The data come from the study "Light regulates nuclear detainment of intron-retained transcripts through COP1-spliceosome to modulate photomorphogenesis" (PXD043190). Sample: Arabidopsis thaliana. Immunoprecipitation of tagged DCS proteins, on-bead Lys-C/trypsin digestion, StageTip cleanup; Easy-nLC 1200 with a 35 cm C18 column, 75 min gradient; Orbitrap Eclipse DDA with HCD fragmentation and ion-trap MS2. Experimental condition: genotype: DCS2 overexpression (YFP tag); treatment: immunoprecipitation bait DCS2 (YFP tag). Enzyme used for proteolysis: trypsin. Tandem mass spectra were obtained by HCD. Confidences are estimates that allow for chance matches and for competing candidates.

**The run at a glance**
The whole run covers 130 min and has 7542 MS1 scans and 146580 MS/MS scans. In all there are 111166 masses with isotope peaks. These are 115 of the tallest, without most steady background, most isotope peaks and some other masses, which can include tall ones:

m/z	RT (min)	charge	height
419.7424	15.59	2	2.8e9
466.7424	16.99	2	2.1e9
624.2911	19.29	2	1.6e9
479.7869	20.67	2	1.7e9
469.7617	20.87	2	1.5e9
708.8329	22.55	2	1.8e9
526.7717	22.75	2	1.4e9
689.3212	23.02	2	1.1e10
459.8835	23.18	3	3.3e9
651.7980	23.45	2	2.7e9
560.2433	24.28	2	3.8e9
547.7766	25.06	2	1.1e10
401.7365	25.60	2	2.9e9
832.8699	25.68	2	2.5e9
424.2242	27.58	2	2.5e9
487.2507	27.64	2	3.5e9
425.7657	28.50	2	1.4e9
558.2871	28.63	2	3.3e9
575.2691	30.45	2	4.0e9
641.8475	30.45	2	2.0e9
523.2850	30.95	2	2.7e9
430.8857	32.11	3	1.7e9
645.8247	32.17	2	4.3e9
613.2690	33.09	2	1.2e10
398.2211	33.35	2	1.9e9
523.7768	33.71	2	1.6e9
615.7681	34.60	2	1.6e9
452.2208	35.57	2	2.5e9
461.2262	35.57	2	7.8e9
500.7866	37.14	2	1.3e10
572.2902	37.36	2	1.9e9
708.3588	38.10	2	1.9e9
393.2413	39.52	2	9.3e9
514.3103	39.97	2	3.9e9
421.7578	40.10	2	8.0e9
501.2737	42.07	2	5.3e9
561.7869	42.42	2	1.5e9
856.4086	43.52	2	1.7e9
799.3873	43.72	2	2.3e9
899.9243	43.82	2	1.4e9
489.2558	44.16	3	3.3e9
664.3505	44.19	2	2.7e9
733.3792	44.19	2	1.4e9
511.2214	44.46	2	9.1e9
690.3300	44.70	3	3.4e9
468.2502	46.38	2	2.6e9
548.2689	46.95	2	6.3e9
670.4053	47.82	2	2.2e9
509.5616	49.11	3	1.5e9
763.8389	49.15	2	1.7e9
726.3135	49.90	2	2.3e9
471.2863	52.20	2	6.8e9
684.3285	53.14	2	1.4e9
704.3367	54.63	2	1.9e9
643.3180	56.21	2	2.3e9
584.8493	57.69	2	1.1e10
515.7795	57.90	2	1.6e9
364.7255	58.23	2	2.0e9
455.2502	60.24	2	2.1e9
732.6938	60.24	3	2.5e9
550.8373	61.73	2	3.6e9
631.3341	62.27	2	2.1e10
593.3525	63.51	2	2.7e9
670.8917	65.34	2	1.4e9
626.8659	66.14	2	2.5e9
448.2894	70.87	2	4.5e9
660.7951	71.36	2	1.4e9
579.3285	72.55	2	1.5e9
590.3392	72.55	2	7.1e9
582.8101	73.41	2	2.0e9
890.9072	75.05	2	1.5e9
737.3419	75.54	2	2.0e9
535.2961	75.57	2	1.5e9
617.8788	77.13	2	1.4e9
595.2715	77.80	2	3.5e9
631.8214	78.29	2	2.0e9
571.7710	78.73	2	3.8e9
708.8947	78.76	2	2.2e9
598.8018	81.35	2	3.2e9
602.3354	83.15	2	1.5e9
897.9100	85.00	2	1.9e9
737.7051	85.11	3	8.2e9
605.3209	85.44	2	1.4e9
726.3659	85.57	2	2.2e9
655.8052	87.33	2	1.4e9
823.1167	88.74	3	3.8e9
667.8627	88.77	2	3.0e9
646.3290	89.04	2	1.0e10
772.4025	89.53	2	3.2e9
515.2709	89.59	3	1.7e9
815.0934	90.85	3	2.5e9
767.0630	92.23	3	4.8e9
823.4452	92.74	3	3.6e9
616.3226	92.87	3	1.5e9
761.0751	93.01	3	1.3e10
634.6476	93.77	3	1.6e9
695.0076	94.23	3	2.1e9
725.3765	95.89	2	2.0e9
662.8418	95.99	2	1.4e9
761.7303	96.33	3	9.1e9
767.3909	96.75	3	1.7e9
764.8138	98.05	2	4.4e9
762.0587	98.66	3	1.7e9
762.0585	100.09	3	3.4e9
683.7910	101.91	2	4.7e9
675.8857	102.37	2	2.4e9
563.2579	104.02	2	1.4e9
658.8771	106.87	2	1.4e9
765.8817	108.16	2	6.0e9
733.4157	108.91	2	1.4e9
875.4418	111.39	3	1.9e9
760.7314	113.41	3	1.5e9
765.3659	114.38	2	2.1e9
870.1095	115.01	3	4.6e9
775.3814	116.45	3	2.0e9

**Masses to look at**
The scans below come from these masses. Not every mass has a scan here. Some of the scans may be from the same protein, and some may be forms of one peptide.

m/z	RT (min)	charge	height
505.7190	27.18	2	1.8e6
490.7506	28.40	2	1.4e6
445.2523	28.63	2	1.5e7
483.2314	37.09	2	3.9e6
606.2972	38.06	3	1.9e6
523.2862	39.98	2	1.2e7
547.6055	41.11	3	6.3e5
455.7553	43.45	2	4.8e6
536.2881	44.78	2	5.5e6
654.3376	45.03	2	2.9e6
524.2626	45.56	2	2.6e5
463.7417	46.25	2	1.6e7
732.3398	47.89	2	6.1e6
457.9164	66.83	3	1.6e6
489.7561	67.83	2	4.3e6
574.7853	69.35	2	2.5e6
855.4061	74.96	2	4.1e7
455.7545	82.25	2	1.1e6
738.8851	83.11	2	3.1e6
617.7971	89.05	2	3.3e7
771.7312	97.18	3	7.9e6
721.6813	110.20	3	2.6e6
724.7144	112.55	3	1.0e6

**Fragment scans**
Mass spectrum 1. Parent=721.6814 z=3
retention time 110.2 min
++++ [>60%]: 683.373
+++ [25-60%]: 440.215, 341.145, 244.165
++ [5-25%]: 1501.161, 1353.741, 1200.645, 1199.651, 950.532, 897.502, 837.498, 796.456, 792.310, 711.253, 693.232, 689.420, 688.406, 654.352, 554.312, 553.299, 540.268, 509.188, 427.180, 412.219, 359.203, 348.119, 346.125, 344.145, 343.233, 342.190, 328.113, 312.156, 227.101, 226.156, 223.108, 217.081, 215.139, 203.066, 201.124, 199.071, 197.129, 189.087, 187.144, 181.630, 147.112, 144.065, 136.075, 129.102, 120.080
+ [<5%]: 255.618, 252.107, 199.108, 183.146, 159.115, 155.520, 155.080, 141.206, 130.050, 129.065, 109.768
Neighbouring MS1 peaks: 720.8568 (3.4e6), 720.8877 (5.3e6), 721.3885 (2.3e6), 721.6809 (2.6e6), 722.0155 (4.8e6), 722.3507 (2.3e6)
Potential peptides: {"DTEYDSVLDDLTLPENVPK": 0.99}
Protein: Gamma carbonic anhydrase 3, mitochondrial (GAMMACA3, Q94AU7)
Explained peaks: 129.102: y(1)-H2O, 136.075: imm. Y, 147.112: y(1), 187.144: int(LT-CO), 189.087: a(2), 197.129: int(VP), 199.071: b(2)-H2O, 199.108: int(PE-CO), 203.066: int(DS), 215.139: int(LT), 217.081: b(2), 226.156: y(2)-H2O, 227.101: int(PE), 244.165: y(2), 328.113: b(3)-H2O, 341.145: int(PEN), 342.190: y(6)²⁺, 343.233: y(3), 344.145: int(LDD), 346.125: b(3), 440.215: int(PENV), 509.188: b(4), 554.312: y(10)-H2O²⁺, 683.373: y(6), 693.232: b(6)-H2O, 711.253: b(6), 792.310: b(7)-H2O, 796.456: y(7), 897.502: y(8)

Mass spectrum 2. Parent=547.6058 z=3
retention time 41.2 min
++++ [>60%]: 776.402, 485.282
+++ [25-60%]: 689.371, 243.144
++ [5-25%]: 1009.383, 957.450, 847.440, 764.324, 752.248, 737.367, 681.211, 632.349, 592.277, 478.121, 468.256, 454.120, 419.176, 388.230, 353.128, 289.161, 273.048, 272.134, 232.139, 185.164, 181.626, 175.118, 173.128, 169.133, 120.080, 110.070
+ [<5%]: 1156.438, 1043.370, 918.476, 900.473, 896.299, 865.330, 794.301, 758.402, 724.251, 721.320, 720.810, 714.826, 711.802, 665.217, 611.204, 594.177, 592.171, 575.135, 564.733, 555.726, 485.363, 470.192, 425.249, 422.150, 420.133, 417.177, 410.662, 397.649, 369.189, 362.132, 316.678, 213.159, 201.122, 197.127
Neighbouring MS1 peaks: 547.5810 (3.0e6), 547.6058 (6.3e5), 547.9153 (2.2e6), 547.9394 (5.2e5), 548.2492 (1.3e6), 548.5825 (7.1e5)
Potential peptides: {"LVTGSPEGYPGHVDGR": 0.90}
Protein: At1g23880/T23E23_8 (At1g23880, Q8S9K1)
Explained peaks: 110.070: imm. H, 175.118: y(1), 185.164: a(2), 213.159: b(2), 232.139: y(2), 369.189: y(7)²⁺, 592.277: y(11)²⁺, 714.826: y(14)²⁺, 737.367: y(7), 957.450: y(9)

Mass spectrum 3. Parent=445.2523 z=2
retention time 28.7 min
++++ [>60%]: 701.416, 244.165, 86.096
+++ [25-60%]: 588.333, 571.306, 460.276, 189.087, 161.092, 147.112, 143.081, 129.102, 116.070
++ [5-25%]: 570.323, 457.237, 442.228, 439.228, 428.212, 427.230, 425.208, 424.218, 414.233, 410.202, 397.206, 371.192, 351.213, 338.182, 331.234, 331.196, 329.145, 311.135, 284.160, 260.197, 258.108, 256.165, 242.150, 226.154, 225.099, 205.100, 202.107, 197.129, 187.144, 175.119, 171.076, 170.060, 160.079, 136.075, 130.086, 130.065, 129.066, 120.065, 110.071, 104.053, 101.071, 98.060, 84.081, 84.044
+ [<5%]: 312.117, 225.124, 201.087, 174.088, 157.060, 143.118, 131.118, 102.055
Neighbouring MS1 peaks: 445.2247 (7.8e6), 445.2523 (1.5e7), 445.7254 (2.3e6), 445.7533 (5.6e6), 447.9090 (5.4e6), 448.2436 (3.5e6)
Potential peptides: {"STIQEAIK": 0.99}
Protein: GDSL esterase/lipase At5g45950 (At5g45950, Q9FJ41)
Explained peaks: 84.044: imm. E-H2O, 84.081: imm. K-NH3, 86.096: imm. L/I, 101.071: imm. Q, 102.055: imm. E, 129.102: y(1)-H2O, 130.086: y(1)-NH3, 147.112: y(1), 161.092: a(2), 171.076: b(2)-H2O, 189.087: b(2), 201.087: int(EA), 242.150: int(IQ), 258.108: int(QE), 260.197: y(2), 284.160: b(3)-H2O, 311.135: int(QEA-H2O), 329.145: int(QEA), 331.234: y(3), 351.213: y(6)²⁺, 371.192: int(IQE), 442.228: int(IQEA), 460.276: y(4), 570.323: y(5)-H2O, 571.306: y(5)-NH3, 588.333: y(5), 701.416: y(6)

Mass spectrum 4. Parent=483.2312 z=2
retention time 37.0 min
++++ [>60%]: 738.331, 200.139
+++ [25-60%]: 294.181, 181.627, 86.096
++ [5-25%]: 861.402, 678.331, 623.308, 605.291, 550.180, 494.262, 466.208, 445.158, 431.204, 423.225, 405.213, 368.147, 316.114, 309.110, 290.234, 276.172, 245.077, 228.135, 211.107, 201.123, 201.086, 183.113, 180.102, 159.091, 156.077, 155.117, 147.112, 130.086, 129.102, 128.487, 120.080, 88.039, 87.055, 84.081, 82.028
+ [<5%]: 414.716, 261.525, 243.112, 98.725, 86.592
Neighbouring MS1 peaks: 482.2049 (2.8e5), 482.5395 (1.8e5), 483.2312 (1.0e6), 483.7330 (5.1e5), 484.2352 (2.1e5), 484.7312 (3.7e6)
Potential peptides: {"NLDEAEFK": 0.99}
Protein: Gamma carbonic anhydrase 3, mitochondrial (GAMMACA3, Q94AU7)
Explained peaks: 84.081: imm. K-NH3, 86.096: imm. L/I, 87.055: a(1), 88.039: imm. D, 120.080: imm. F, 129.102: y(1)-H2O, 130.086: y(1)-NH3, 147.112: y(1), 200.139: a(2), 201.086: int(EA), 211.107: b(2)-NH3, 228.135: b(2), 245.077: int(DE), 276.172: y(2)-H2O, 294.181: y(2), 316.114: int(DEA), 405.213: y(3)-H2O, 423.225: y(3), 445.158: int(DEAE), 494.262: y(4), 605.291: y(5)-H2O, 623.308: y(5), 738.331: y(6)

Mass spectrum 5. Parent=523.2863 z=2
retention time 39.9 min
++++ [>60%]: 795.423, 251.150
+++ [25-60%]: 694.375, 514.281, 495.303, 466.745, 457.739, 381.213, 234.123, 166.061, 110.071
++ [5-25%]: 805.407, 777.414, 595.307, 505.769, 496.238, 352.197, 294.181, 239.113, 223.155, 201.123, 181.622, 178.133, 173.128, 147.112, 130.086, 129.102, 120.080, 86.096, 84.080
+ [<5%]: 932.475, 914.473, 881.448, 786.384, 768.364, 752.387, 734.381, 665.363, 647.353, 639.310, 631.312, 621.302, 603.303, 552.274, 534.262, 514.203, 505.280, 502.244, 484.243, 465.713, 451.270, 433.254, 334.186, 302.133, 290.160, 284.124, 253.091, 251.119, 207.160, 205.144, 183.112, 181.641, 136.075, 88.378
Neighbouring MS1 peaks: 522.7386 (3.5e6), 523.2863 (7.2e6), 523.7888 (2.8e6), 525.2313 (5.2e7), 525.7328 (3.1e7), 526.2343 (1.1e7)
Potential peptides: {"LHTVVDSFK": 0.99}
Protein: PsbP-like protein 1, chloroplastic (PPL1, P82538)
Explained peaks: 84.080: imm. K-NH3, 86.096: imm. L/I, 110.071: imm. H, 120.080: imm. F, 129.102: y(1)-H2O, 130.086: y(1)-NH3, 147.112: y(1), 173.128: int(TV-CO), 183.112: int(TV-H2O), 201.123: int(TV), 223.155: a(2), 239.113: int(HT), 251.150: b(2), 284.124: int(VDS-H2O), 294.181: y(2), 302.133: int(VDS), 334.186: b(3)-H2O, 352.197: b(3), 381.213: y(3), 433.254: b(4)-H2O, 451.270: b(4), 457.739: y(8)-H2O²⁺, 466.745: y(8)²⁺, 496.238: y(4), 514.281: precursor-H2O²⁺, 595.307: y(5), 647.353: b(6)-H2O, 665.363: b(6), 694.375: y(6), 734.381: b(7)-H2O, 752.387: b(7), 777.414: y(7)-H2O, 795.423: y(7), 881.448: b(8)-H2O, 914.473: y(8)-H2O, 932.475: y(8)

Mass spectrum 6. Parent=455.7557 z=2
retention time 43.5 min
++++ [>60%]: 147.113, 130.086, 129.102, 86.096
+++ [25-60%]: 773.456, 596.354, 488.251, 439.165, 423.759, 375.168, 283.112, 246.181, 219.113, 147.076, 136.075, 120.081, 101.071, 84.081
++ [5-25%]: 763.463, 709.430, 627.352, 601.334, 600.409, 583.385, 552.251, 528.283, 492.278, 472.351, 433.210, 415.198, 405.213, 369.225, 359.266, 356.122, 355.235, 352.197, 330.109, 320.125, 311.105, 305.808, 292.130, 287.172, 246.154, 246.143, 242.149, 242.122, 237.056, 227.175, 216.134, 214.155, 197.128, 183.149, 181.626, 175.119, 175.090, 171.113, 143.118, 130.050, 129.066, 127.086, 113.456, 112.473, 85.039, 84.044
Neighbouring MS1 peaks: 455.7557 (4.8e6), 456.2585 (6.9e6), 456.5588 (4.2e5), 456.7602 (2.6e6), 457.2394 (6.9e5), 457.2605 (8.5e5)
Potential peptides: {"M[+15.9949]YQIIVK": 0.99}
Protein: GDSL esterase/lipase At5g45950 (At5g45950, Q9FJ41)
Explained peaks: 84.044: imm. Q-NH3, 84.081: imm. K-NH3, 86.096: imm. L/I, 101.071: imm. Q, 129.102: y(1)-H2O, 130.086: y(1)-NH3, 136.075: imm. Y, 147.113: y(1), 246.181: y(2), 283.112: a(2), 311.105: b(2), 355.235: int(QII), 359.266: y(3), 375.168: b(3)-CH4SO, 405.213: int(YQI), 423.759: precursor-CH4SO²⁺, 439.165: b(3), 472.351: y(4), 488.251: b(4)-CH4SO, 552.251: b(4), 583.385: y(5)-NH3, 600.409: y(5), 601.334: b(5)-CH4SO, 763.463: y(6)

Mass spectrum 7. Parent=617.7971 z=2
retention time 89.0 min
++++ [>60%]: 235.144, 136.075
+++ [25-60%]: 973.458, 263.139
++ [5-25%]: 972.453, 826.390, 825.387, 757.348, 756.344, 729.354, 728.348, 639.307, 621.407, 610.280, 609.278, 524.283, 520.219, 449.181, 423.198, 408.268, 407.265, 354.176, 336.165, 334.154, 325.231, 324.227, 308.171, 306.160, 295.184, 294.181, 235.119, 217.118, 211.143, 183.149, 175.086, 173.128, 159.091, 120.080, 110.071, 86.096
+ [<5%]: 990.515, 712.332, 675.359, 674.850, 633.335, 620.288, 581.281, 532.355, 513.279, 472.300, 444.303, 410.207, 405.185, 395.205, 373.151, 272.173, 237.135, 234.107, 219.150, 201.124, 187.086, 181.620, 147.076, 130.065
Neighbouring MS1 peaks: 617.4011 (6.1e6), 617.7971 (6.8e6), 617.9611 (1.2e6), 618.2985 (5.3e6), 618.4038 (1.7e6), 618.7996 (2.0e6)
Potential peptides: {"YVFWDAVHPT": 0.99}
Protein: GDSL esterase/lipase At5g45950 (At5g45950, Q9FJ41)
Explained peaks: 110.071: imm. H, 120.080: imm. F, 136.075: imm. Y, 159.091: imm. W, 217.118: y(2), 235.119: int(HP), 235.144: a(2), 237.135: int(VH), 263.139: b(2), 306.160: int(FW-CO), 308.171: int(AVH), 334.154: int(FW), 336.165: y(3)-H2O, 354.176: y(3), 373.151: int(WDA), 410.207: b(3), 423.198: int(DAVH), 449.181: int(FWD), 520.219: int(FWDA), 524.283: y(5), 609.278: precursor-NH3²⁺, 639.307: y(6), 825.387: y(7), 972.453: y(8)

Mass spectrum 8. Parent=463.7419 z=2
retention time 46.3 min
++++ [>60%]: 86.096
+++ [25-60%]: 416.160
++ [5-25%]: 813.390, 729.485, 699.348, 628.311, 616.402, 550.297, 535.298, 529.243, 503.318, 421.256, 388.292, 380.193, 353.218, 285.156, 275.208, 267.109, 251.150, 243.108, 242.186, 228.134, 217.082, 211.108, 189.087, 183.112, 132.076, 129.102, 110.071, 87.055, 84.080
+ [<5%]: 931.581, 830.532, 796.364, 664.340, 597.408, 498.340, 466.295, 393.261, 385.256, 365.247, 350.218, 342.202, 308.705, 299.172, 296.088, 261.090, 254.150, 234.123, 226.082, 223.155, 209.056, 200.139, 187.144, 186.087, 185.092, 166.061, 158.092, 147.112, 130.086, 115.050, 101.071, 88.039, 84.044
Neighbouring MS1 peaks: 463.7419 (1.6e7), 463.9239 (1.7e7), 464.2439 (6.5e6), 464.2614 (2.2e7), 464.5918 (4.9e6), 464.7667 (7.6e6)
Potential peptides: {"INAVIHEM": 0.99}
Protein: Large ribosomal subunit protein bL20c (rpl20, P56794)
Explained peaks: 84.044: imm. E-H2O, 86.096: imm. L/I, 87.055: imm. N, 110.071: imm. H, 158.092: int(NA-CO), 186.087: int(NA), 200.139: a(2), 211.108: b(2)-NH3, 223.155: int(IH-CO), 228.134: b(2), 251.150: int(IH), 261.090: y(2)-H2O, 267.109: int(HE), 285.156: int(NAV), 299.172: b(3), 350.218: int(VIH), 380.193: int(IHE), 416.160: y(3), 421.256: int(AVIH), 529.243: y(4), 628.311: y(5), 699.348: y(6), 796.364: y(7)-NH3, 813.390: y(7)

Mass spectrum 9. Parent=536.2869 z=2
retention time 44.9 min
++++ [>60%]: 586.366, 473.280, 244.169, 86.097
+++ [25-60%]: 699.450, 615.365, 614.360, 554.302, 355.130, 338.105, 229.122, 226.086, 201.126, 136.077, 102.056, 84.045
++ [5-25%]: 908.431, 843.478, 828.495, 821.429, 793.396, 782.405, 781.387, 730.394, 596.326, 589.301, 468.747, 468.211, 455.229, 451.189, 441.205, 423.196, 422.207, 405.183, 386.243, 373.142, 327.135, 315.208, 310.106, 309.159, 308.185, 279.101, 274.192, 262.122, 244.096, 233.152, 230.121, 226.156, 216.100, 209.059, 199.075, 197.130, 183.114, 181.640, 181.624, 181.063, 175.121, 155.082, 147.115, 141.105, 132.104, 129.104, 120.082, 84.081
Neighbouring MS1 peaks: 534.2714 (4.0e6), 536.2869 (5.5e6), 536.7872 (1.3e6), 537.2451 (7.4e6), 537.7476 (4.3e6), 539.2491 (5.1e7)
Potential peptides: {"ENELLSAAPK": 0.99}
Protein: Serrate RNA effector molecule (SE, Q9ZVD0)
Explained peaks: 84.045: imm. E-H2O, 84.081: imm. K-NH3, 86.097: imm. L/I, 102.056: a(1), 129.104: y(1)-H2O, 147.115: y(1), 183.114: int(LS-H2O), 201.126: int(LS), 216.100: a(2), 226.086: b(2)-H2O, 226.156: y(2)-H2O, 244.096: b(2), 244.169: y(2), 315.208: y(3), 355.130: b(3)-H2O, 373.142: b(3), 386.243: y(4), 468.211: b(4)-H2O, 473.280: y(5), 586.366: y(6), 699.450: y(7), 828.495: y(8)

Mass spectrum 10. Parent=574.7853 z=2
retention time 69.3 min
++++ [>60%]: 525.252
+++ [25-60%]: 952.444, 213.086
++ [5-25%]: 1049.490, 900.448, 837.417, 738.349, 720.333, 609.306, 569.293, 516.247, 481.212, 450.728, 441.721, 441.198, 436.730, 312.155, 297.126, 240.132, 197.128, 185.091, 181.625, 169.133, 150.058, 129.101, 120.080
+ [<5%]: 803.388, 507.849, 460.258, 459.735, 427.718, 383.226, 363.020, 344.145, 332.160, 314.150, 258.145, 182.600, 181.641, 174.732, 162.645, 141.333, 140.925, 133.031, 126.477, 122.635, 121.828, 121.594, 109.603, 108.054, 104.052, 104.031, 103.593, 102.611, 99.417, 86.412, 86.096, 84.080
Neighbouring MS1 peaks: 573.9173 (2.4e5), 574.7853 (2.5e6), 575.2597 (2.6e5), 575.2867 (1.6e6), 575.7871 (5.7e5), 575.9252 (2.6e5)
Potential peptides: {"VPDVEKPSFM": 0.99}
Protein: F9L1.8 protein (FNRL, Q9XI55)
Explained peaks: 84.080: imm. K-NH3, 104.052: imm. M, 120.080: imm. F, 150.058: y(1), 169.133: a(2), 185.091: int(PS), 197.128: b(2), 213.086: int(PD), 240.132: int(EK-H2O), 258.145: int(EK), 297.126: y(2), 312.155: b(3), 314.150: int(PSF-H2O), 332.160: int(PSF), 344.145: int(DVE), 441.198: int(PDVE), 460.258: int(KPSF), 481.212: y(4), 516.247: y(9)-H2O²⁺, 525.252: y(9)²⁺, 569.293: int(PDVEK), 609.306: y(5), 720.333: y(6)-H2O, 738.349: y(6), 837.417: y(7), 952.444: y(8), 1049.490: y(9)

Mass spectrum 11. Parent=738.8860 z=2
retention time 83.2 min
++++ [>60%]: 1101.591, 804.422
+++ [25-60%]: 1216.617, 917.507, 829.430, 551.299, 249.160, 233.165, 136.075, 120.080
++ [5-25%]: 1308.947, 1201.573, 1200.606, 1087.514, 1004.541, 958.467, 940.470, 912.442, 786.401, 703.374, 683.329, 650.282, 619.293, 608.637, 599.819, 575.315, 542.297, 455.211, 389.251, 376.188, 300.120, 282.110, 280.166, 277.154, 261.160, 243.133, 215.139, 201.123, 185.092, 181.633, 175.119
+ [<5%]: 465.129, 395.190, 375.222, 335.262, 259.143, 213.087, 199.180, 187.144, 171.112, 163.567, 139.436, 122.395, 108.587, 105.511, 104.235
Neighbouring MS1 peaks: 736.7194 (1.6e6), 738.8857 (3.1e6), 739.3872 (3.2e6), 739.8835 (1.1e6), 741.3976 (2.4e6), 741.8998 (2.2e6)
Potential peptides: {"FLDPSLTQADLTR": 0.99}
Protein: GDSL esterase/lipase At5g45950 (At5g45950, Q9FJ41)
Explained peaks: 120.080: imm. F, 175.119: y(1), 185.092: int(PS), 187.144: int(LT-CO), 201.123: int(SL), 213.087: int(DP), 215.139: int(LT), 233.165: a(2), 259.143: y(2)-NH3, 261.160: b(2), 282.110: int(DPS-H2O), 300.120: int(DPS), 376.188: b(3), 389.251: y(3), 542.297: y(10)-H2O²⁺, 551.299: y(10)²⁺, 575.315: y(5), 703.374: y(6), 804.422: y(7), 917.507: y(8), 1004.541: y(9), 1101.591: y(10), 1216.617: y(11)

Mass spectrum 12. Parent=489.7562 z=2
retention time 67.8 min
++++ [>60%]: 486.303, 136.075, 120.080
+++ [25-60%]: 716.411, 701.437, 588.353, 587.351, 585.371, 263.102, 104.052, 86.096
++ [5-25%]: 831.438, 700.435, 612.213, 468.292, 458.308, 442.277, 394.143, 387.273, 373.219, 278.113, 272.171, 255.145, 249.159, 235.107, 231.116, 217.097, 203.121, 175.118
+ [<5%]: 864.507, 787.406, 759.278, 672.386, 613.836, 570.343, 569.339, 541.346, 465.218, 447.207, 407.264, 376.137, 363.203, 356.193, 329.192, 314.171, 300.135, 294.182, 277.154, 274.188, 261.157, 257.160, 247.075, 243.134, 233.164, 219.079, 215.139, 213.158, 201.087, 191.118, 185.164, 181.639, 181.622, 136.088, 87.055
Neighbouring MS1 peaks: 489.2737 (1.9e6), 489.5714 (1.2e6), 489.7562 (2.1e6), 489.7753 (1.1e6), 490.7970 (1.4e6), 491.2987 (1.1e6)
Potential peptides: {"FDMVITPR": 0.99}
Protein: Mitochondrial fission protein ELM1 (ELM1, Q93YN4)
Explained peaks: 86.096: imm. L/I, 104.052: imm. M, 120.080: imm. F, 175.118: y(1), 185.164: int(VI-CO), 203.121: int(MV-CO), 213.158: int(VI), 215.139: int(IT), 219.079: int(DM-CO), 231.116: int(MV), 235.107: a(2), 247.075: int(DM), 255.145: y(2)-NH3, 263.102: b(2), 272.171: y(2), 356.193: y(3)-NH3, 373.219: y(3), 394.143: b(3), 468.292: y(4)-H2O, 486.303: y(4), 585.371: y(5), 716.411: y(6), 831.438: y(7)

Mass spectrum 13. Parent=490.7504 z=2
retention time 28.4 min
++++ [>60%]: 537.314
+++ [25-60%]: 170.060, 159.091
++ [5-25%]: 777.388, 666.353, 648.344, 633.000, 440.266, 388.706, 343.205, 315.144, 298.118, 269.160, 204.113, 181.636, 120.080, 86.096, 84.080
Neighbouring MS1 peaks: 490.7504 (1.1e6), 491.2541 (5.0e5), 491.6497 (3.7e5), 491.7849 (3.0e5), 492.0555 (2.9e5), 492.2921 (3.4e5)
Potential peptides: {"WQEPPPAR": 0.99}
Protein: U4/U6 small nuclear ribonucleoprotein Prp31 homolog (PRP31, Q8RXN6)
Explained peaks: 159.091: imm. W, 269.160: y(5)²⁺, 298.118: b(2)-NH3, 315.144: b(2), 343.205: y(3), 388.706: y(7)-H2O²⁺, 440.266: y(4), 537.314: y(5), 648.344: y(6)-H2O, 666.353: y(6), 777.388: y(7)-NH3

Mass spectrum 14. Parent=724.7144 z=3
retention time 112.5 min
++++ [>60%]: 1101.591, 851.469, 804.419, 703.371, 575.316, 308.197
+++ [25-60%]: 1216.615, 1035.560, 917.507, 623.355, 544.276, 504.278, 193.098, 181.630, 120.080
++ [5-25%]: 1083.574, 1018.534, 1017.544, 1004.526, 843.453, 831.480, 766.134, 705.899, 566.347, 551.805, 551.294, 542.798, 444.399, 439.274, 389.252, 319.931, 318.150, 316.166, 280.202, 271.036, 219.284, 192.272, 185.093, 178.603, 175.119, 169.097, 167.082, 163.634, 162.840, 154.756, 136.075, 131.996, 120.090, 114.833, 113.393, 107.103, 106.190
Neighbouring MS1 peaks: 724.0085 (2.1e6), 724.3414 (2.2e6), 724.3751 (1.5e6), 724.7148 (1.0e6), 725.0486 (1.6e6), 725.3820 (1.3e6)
Relative to scan 11, this peptide measures about 695.36 Da heavier. Shared peaks include that scan's y(5), y(6), y(7), y(8), y(9), y(10), y(10)²⁺ and y(11).
Potential peptides: {"GYPPIPAFLDPSLTQADLTR": 0.99}
Protein: GDSL esterase/lipase At5g45950 (At5g45950, Q9FJ41)
Explained peaks: 120.080: imm. F, 136.075: imm. Y, 167.082: int(PS-H2O), 169.097: int(PA), 175.119: y(1), 185.093: int(PS), 193.098: a(2), 308.197: int(PPI), 316.166: int(PAF), 318.150: b(3), 389.252: y(3), 504.278: y(4), 544.276: int(PAFLD), 551.294: y(10)²⁺, 575.316: y(5), 623.355: int(PPIPAF), 703.371: y(6), 804.419: y(7), 843.453: b(8), 917.507: y(8), 1004.526: y(9), 1083.574: y(10)-H2O, 1101.591: y(10), 1216.615: y(11)

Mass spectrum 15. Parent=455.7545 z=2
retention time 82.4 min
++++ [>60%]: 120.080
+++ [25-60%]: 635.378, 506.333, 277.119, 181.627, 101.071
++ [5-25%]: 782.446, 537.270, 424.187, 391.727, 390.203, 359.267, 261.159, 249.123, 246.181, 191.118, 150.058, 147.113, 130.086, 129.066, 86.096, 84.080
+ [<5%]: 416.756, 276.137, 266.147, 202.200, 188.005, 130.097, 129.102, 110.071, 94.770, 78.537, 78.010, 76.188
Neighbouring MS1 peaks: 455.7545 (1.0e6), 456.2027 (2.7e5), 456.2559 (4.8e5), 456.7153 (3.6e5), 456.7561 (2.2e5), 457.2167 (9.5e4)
Potential peptides: {"GAFEFLVK": 0.99}
Protein: F9L1.8 protein (FNRL, Q9XI55)
Explained peaks: 84.080: imm. K-NH3, 86.096: imm. L/I, 101.071: a(2), 120.080: imm. F, 129.066: b(2), 129.102: y(1)-H2O, 130.086: y(1)-NH3, 147.113: y(1), 246.181: y(2), 249.123: int(FE-CO), 261.159: int(FL), 276.137: b(3), 277.119: int(FE), 359.267: y(3), 390.203: int(EFL), 391.727: y(6)²⁺, 424.187: int(FEF), 506.333: y(4), 537.270: int(FEFL), 635.378: y(5), 782.446: y(6)

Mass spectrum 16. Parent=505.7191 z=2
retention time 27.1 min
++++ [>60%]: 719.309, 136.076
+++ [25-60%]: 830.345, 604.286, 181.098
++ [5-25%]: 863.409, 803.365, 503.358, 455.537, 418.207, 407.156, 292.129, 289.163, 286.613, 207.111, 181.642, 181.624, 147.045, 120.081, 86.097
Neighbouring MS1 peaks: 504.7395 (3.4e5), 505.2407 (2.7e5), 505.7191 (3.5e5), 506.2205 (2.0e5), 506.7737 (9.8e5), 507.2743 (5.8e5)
Potential peptides: {"YQDWEGGR": 0.99}
Protein: Serrate RNA effector molecule (SE, Q9ZVD0)
Explained peaks: 136.076: imm. Y, 289.163: y(3), 292.129: b(2), 407.156: b(3), 418.207: y(4), 604.286: y(5), 719.309: y(6), 830.345: y(7)-NH3

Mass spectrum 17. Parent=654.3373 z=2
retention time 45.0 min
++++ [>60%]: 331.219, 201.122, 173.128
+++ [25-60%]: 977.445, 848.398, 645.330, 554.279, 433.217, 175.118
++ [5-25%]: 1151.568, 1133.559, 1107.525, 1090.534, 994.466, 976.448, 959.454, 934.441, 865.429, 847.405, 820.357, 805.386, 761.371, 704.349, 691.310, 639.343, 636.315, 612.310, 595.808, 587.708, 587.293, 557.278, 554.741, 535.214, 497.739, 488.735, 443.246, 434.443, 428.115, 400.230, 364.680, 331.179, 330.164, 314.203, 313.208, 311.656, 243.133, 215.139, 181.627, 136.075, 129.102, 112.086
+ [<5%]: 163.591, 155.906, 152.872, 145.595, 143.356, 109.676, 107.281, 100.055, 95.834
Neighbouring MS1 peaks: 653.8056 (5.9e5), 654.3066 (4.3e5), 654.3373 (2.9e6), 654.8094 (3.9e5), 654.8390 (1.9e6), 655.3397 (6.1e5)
Potential peptides: {"SLIESGFGADRR": 0.99}
Protein: F9L1.8 protein (FNRL, Q9XI55)
Explained peaks: 112.086: imm. R-NH3, 173.128: a(2), 175.118: y(1), 201.122: b(2), 215.139: int(IE-CO), 243.133: int(IE), 313.208: y(2)-H2O, 314.203: b(3), 330.164: int(IES), 331.219: y(2), 433.217: y(8)²⁺, 443.246: b(4), 488.735: y(9)-H2O²⁺, 497.739: y(9)²⁺, 554.279: y(10)²⁺, 557.278: y(5)-NH3, 587.293: b(6), 645.330: precursor-H2O²⁺, 704.349: y(6)-NH3, 761.371: y(7)-NH3, 847.405: y(8)-H2O, 848.398: y(8)-NH3, 865.429: y(8), 959.454: b(10)-H2O, 976.448: y(9)-H2O, 977.445: b(10), 994.466: y(9), 1090.534: y(10)-NH3, 1133.559: b(11)

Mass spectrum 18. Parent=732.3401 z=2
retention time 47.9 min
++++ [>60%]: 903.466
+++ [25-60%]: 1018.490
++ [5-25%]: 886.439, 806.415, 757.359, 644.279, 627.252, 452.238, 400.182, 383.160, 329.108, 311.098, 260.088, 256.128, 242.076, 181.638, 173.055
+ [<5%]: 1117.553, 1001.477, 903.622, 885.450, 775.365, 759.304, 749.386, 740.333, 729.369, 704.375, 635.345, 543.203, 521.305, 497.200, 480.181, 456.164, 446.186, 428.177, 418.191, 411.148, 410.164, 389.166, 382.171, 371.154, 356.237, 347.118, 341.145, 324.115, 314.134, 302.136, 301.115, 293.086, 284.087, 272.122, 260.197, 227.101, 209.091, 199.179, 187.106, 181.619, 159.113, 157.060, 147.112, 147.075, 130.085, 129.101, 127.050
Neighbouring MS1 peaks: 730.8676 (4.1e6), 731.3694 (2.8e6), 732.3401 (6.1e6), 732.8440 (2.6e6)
Potential peptides: {"GDSSVDPGNNNFIK": 0.99}
Protein: GDSL esterase/lipase At5g45950 (At5g45950, Q9FJ41)
Explained peaks: 129.101: y(1)-H2O, 130.085: y(1)-NH3, 147.112: y(1), 159.113: int(SV-CO), 173.055: b(2), 187.106: int(SV), 242.076: b(3)-H2O, 260.088: b(3), 260.197: y(2), 302.136: int(SVD), 329.108: b(4)-H2O, 347.118: b(4), 389.166: int(DSSV), 418.191: a(5), 428.177: b(5)-H2O, 446.186: b(5), 452.238: y(8)²⁺, 521.305: y(4), 543.203: b(6)-H2O, 635.345: y(5), 644.279: int(PGNNNF), 749.386: y(6), 806.415: y(7), 886.439: y(8)-NH3, 903.466: y(8), 1001.477: y(9)-NH3, 1018.490: y(9), 1117.553: y(10)

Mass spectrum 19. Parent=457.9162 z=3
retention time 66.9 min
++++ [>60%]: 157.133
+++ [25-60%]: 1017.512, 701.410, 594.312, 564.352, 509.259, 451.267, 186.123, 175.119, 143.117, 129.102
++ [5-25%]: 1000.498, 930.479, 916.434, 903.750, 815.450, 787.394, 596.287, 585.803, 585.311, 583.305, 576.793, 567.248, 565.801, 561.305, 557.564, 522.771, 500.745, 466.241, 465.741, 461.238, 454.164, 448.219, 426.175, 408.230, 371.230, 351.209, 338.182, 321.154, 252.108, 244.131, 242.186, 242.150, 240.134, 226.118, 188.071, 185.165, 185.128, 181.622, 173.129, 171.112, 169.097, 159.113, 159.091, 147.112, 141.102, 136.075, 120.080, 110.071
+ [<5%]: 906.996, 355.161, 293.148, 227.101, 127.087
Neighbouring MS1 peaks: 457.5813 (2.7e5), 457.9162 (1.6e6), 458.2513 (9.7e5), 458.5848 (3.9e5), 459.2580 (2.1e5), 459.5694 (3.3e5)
Potential peptides: {"ALGLSDNHLLYR": 0.99}
Protein: Mitochondrial fission protein ELM1 (ELM1, Q93YN4)
Explained peaks: 110.071: imm. H, 136.075: imm. Y, 143.117: int(LG-CO), 157.133: a(2), 171.112: int(LG), 175.119: y(1), 185.128: b(2), 242.150: b(3), 252.108: int(NH), 321.154: y(2)-NH3, 338.182: y(2), 351.209: y(5)²⁺, 371.230: int(LGLS), 408.230: y(6)²⁺, 451.267: y(3), 461.238: b(9)²⁺, 465.741: y(7)²⁺, 466.241: y(7)²⁺ 13C, 500.745: y(8)-NH3²⁺, 509.259: y(8)²⁺, 564.352: y(4), 565.801: y(9)²⁺, 585.311: y(10)-H2O²⁺, 585.803: y(10)-NH3²⁺, 594.312: y(10)²⁺, 701.410: y(5), 815.450: y(6), 930.479: y(7), 1017.512: y(8)

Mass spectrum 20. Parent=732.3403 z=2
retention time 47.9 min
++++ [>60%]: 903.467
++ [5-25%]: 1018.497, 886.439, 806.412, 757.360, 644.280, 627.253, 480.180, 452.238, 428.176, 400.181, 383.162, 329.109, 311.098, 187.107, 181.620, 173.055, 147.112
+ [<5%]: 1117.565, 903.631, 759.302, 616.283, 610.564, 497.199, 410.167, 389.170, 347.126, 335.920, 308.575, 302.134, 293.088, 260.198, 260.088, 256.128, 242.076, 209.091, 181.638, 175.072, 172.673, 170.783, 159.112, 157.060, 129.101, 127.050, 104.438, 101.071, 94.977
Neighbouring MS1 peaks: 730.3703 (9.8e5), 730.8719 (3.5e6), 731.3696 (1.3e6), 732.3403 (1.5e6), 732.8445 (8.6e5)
Same precursor as scan 18 and at about the same time. Shared peaks include scan 18's b(3), y(1), y(2), y(7), y(8), y(8)²⁺, y(9) and y(10).
Potential peptides: {"GDSSVDPGNNNFIK": 0.99}
Protein: GDSL esterase/lipase At5g45950 (At5g45950, Q9FJ41)
Explained peaks: 129.101: y(1)-H2O, 147.112: y(1), 157.060: int(SS-H2O), 159.112: int(SV-CO), 173.055: b(2), 175.072: int(SS), 187.107: int(SV), 242.076: b(3)-H2O, 260.088: b(3), 260.198: y(2), 302.134: int(SVD), 329.109: b(4)-H2O, 428.176: b(5)-H2O, 452.238: y(8)²⁺, 644.280: int(PGNNNF), 806.412: y(7), 886.439: y(8)-NH3, 903.467: y(8), 1018.497: y(9), 1117.565: y(10)

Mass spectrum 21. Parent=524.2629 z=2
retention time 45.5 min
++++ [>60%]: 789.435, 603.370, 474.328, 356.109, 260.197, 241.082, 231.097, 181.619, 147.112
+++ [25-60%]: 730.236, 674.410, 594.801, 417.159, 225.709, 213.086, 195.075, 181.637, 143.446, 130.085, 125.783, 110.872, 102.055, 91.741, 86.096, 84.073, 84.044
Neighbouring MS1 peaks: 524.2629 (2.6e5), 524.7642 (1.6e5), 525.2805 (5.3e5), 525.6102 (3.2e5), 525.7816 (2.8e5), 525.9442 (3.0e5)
Potential peptides: {"EEDAETLLK": 0.99}
Protein: Protein TIC 22-like, chloroplastic (TIC22L, F4J469)
Explained peaks: 84.044: imm. E-H2O, 86.096: imm. L/I, 102.055: a(1), 130.085: y(1)-NH3, 147.112: y(1), 231.097: a(2), 241.082: b(2)-H2O, 260.197: y(2), 356.109: b(3)-H2O, 417.159: int(DAET), 474.328: y(4), 603.370: y(5), 674.410: y(6), 789.435: y(7)

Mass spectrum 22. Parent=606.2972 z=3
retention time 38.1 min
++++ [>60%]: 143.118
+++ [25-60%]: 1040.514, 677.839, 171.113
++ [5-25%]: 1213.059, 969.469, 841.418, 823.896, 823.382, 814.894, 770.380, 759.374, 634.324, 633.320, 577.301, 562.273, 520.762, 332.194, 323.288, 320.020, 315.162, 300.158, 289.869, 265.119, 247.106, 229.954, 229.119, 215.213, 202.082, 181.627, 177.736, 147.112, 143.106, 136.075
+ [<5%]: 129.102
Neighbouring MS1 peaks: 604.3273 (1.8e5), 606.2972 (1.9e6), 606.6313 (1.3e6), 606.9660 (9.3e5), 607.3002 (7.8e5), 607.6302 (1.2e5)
Potential peptides: {"AVEYSNLAQAHATENAK": 0.99}
Protein: Gamma carbonic anhydrase 3, mitochondrial (GAMMACA3, Q94AU7)
Explained peaks: 129.102: y(1)-H2O, 136.075: imm. Y, 143.118: a(2), 147.112: y(1), 171.113: b(2), 202.082: int(SN), 229.119: int(VE), 300.158: b(3), 315.162: y(3)-NH3, 332.194: y(3), 520.762: y(10)²⁺, 577.301: y(11)²⁺, 633.320: y(6), 634.324: y(12)²⁺, 677.839: y(13)²⁺, 759.374: y(14)²⁺, 770.380: y(7), 814.894: y(15)-H2O²⁺, 823.896: y(15)²⁺, 841.418: y(8), 969.469: y(9), 1040.514: y(10)

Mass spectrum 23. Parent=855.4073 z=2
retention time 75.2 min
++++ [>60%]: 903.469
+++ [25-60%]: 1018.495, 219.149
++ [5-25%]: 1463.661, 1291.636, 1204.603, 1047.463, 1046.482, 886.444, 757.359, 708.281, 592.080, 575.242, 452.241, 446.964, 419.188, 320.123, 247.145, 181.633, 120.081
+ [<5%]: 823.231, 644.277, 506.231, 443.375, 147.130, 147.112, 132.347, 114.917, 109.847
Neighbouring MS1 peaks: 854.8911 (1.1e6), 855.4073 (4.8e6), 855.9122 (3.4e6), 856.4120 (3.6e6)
Against scan 20, this peptide measures about 246.13 Da heavier. Shared peaks include scan 20's y(1), y(8), y(8)²⁺ and y(9). Shifted by that mass: that scan's b(2) to 419.188 (b(4) here), b(3) to 506.231 (b(5) here).
Potential peptides: {"VFGDSSVDPGNNNFIK": 0.90}
Protein: GDSL esterase/lipase At5g45950 (At5g45950, Q9FJ41)
Explained peaks: 120.081: imm. F, 147.112: y(1), 219.149: a(2), 247.145: b(2), 320.123: int(FGD), 419.188: b(4), 452.241: y(8)²⁺, 506.231: b(5), 575.242: b(6)-H2O, 644.277: int(PGNNNF), 886.444: y(8)-NH3, 903.469: y(8), 1018.495: y(9), 1204.603: y(11), 1291.636: y(12), 1463.661: y(14)

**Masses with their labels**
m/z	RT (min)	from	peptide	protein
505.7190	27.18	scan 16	YQDWEGGR	SE
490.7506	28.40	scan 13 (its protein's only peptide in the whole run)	WQEPPPAR	PRP31 (rests on one peptide)
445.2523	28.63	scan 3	STIQEAIK	At5g45950
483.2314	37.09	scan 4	NLDEAEFK	GAMMACA3
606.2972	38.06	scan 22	AVEYSNLAQAHATENAK	GAMMACA3
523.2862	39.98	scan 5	LHTVVDSFK	PPL1
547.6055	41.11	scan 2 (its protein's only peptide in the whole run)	LVTGSPEGYPGHVDGR	At1g23880/T23E23_8 (Q8S9K1) (rests on one peptide)
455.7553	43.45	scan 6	M[+15.9949]YQIIVK	At5g45950
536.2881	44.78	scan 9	ENELLSAAPK	SE
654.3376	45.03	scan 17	SLIESGFGADRR	FNRL
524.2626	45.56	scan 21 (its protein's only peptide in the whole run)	EEDAETLLK	TIC22L (rests on one peptide)
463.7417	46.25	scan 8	INAVIHEM	rpl20
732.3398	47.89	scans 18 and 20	GDSSVDPGNNNFIK	At5g45950
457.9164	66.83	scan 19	ALGLSDNHLLYR	ELM1
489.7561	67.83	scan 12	FDMVITPR	ELM1
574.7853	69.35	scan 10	VPDVEKPSFM	FNRL
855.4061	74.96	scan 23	VFGDSSVDPGNNNFIK	At5g45950
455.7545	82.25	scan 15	GAFEFLVK	FNRL
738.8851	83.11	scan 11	FLDPSLTQADLTR	At5g45950
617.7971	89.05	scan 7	YVFWDAVHPT	At5g45950
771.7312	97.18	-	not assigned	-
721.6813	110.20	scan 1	DTEYDSVLDDLTLPENVPK	GAMMACA3
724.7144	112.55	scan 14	GYPPIPAFLDPSLTQADLTR	At5g45950

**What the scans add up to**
- Scans 1, 4 and 22: 3 peptides of Gamma carbonic anhydrase 3, mitochondrial (GAMMACA3, Q94AU7). These scans cover residues 204-228 and 238-256 of its 258 residues.
- Scans 3, 6, 7, 11, 14, 18, 20 and 23: 7 peptides of GDSL esterase/lipase At5g45950 (At5g45950, Q9FJ41). These scans cover residues 43-58, 96-115, 282-289, 327-336 and 339-345 of its 357 residues.
- Scans 9 and 16: 2 peptides of Serrate RNA effector molecule (SE, Q9ZVD0). These scans cover residues 171-178 and 319-328 of its 720 residues.
- Scans 10, 15 and 17: 3 peptides of F9L1.8 protein (FNRL, Q9XI55). These scans cover residues 101-110, 123-130 and 187-198 of its 295 residues.
- Scans 12 and 19: 2 peptides of Mitochondrial fission protein ELM1 (ELM1, Q93YN4). These scans cover residues 52-63 and 186-193 of its 427 residues.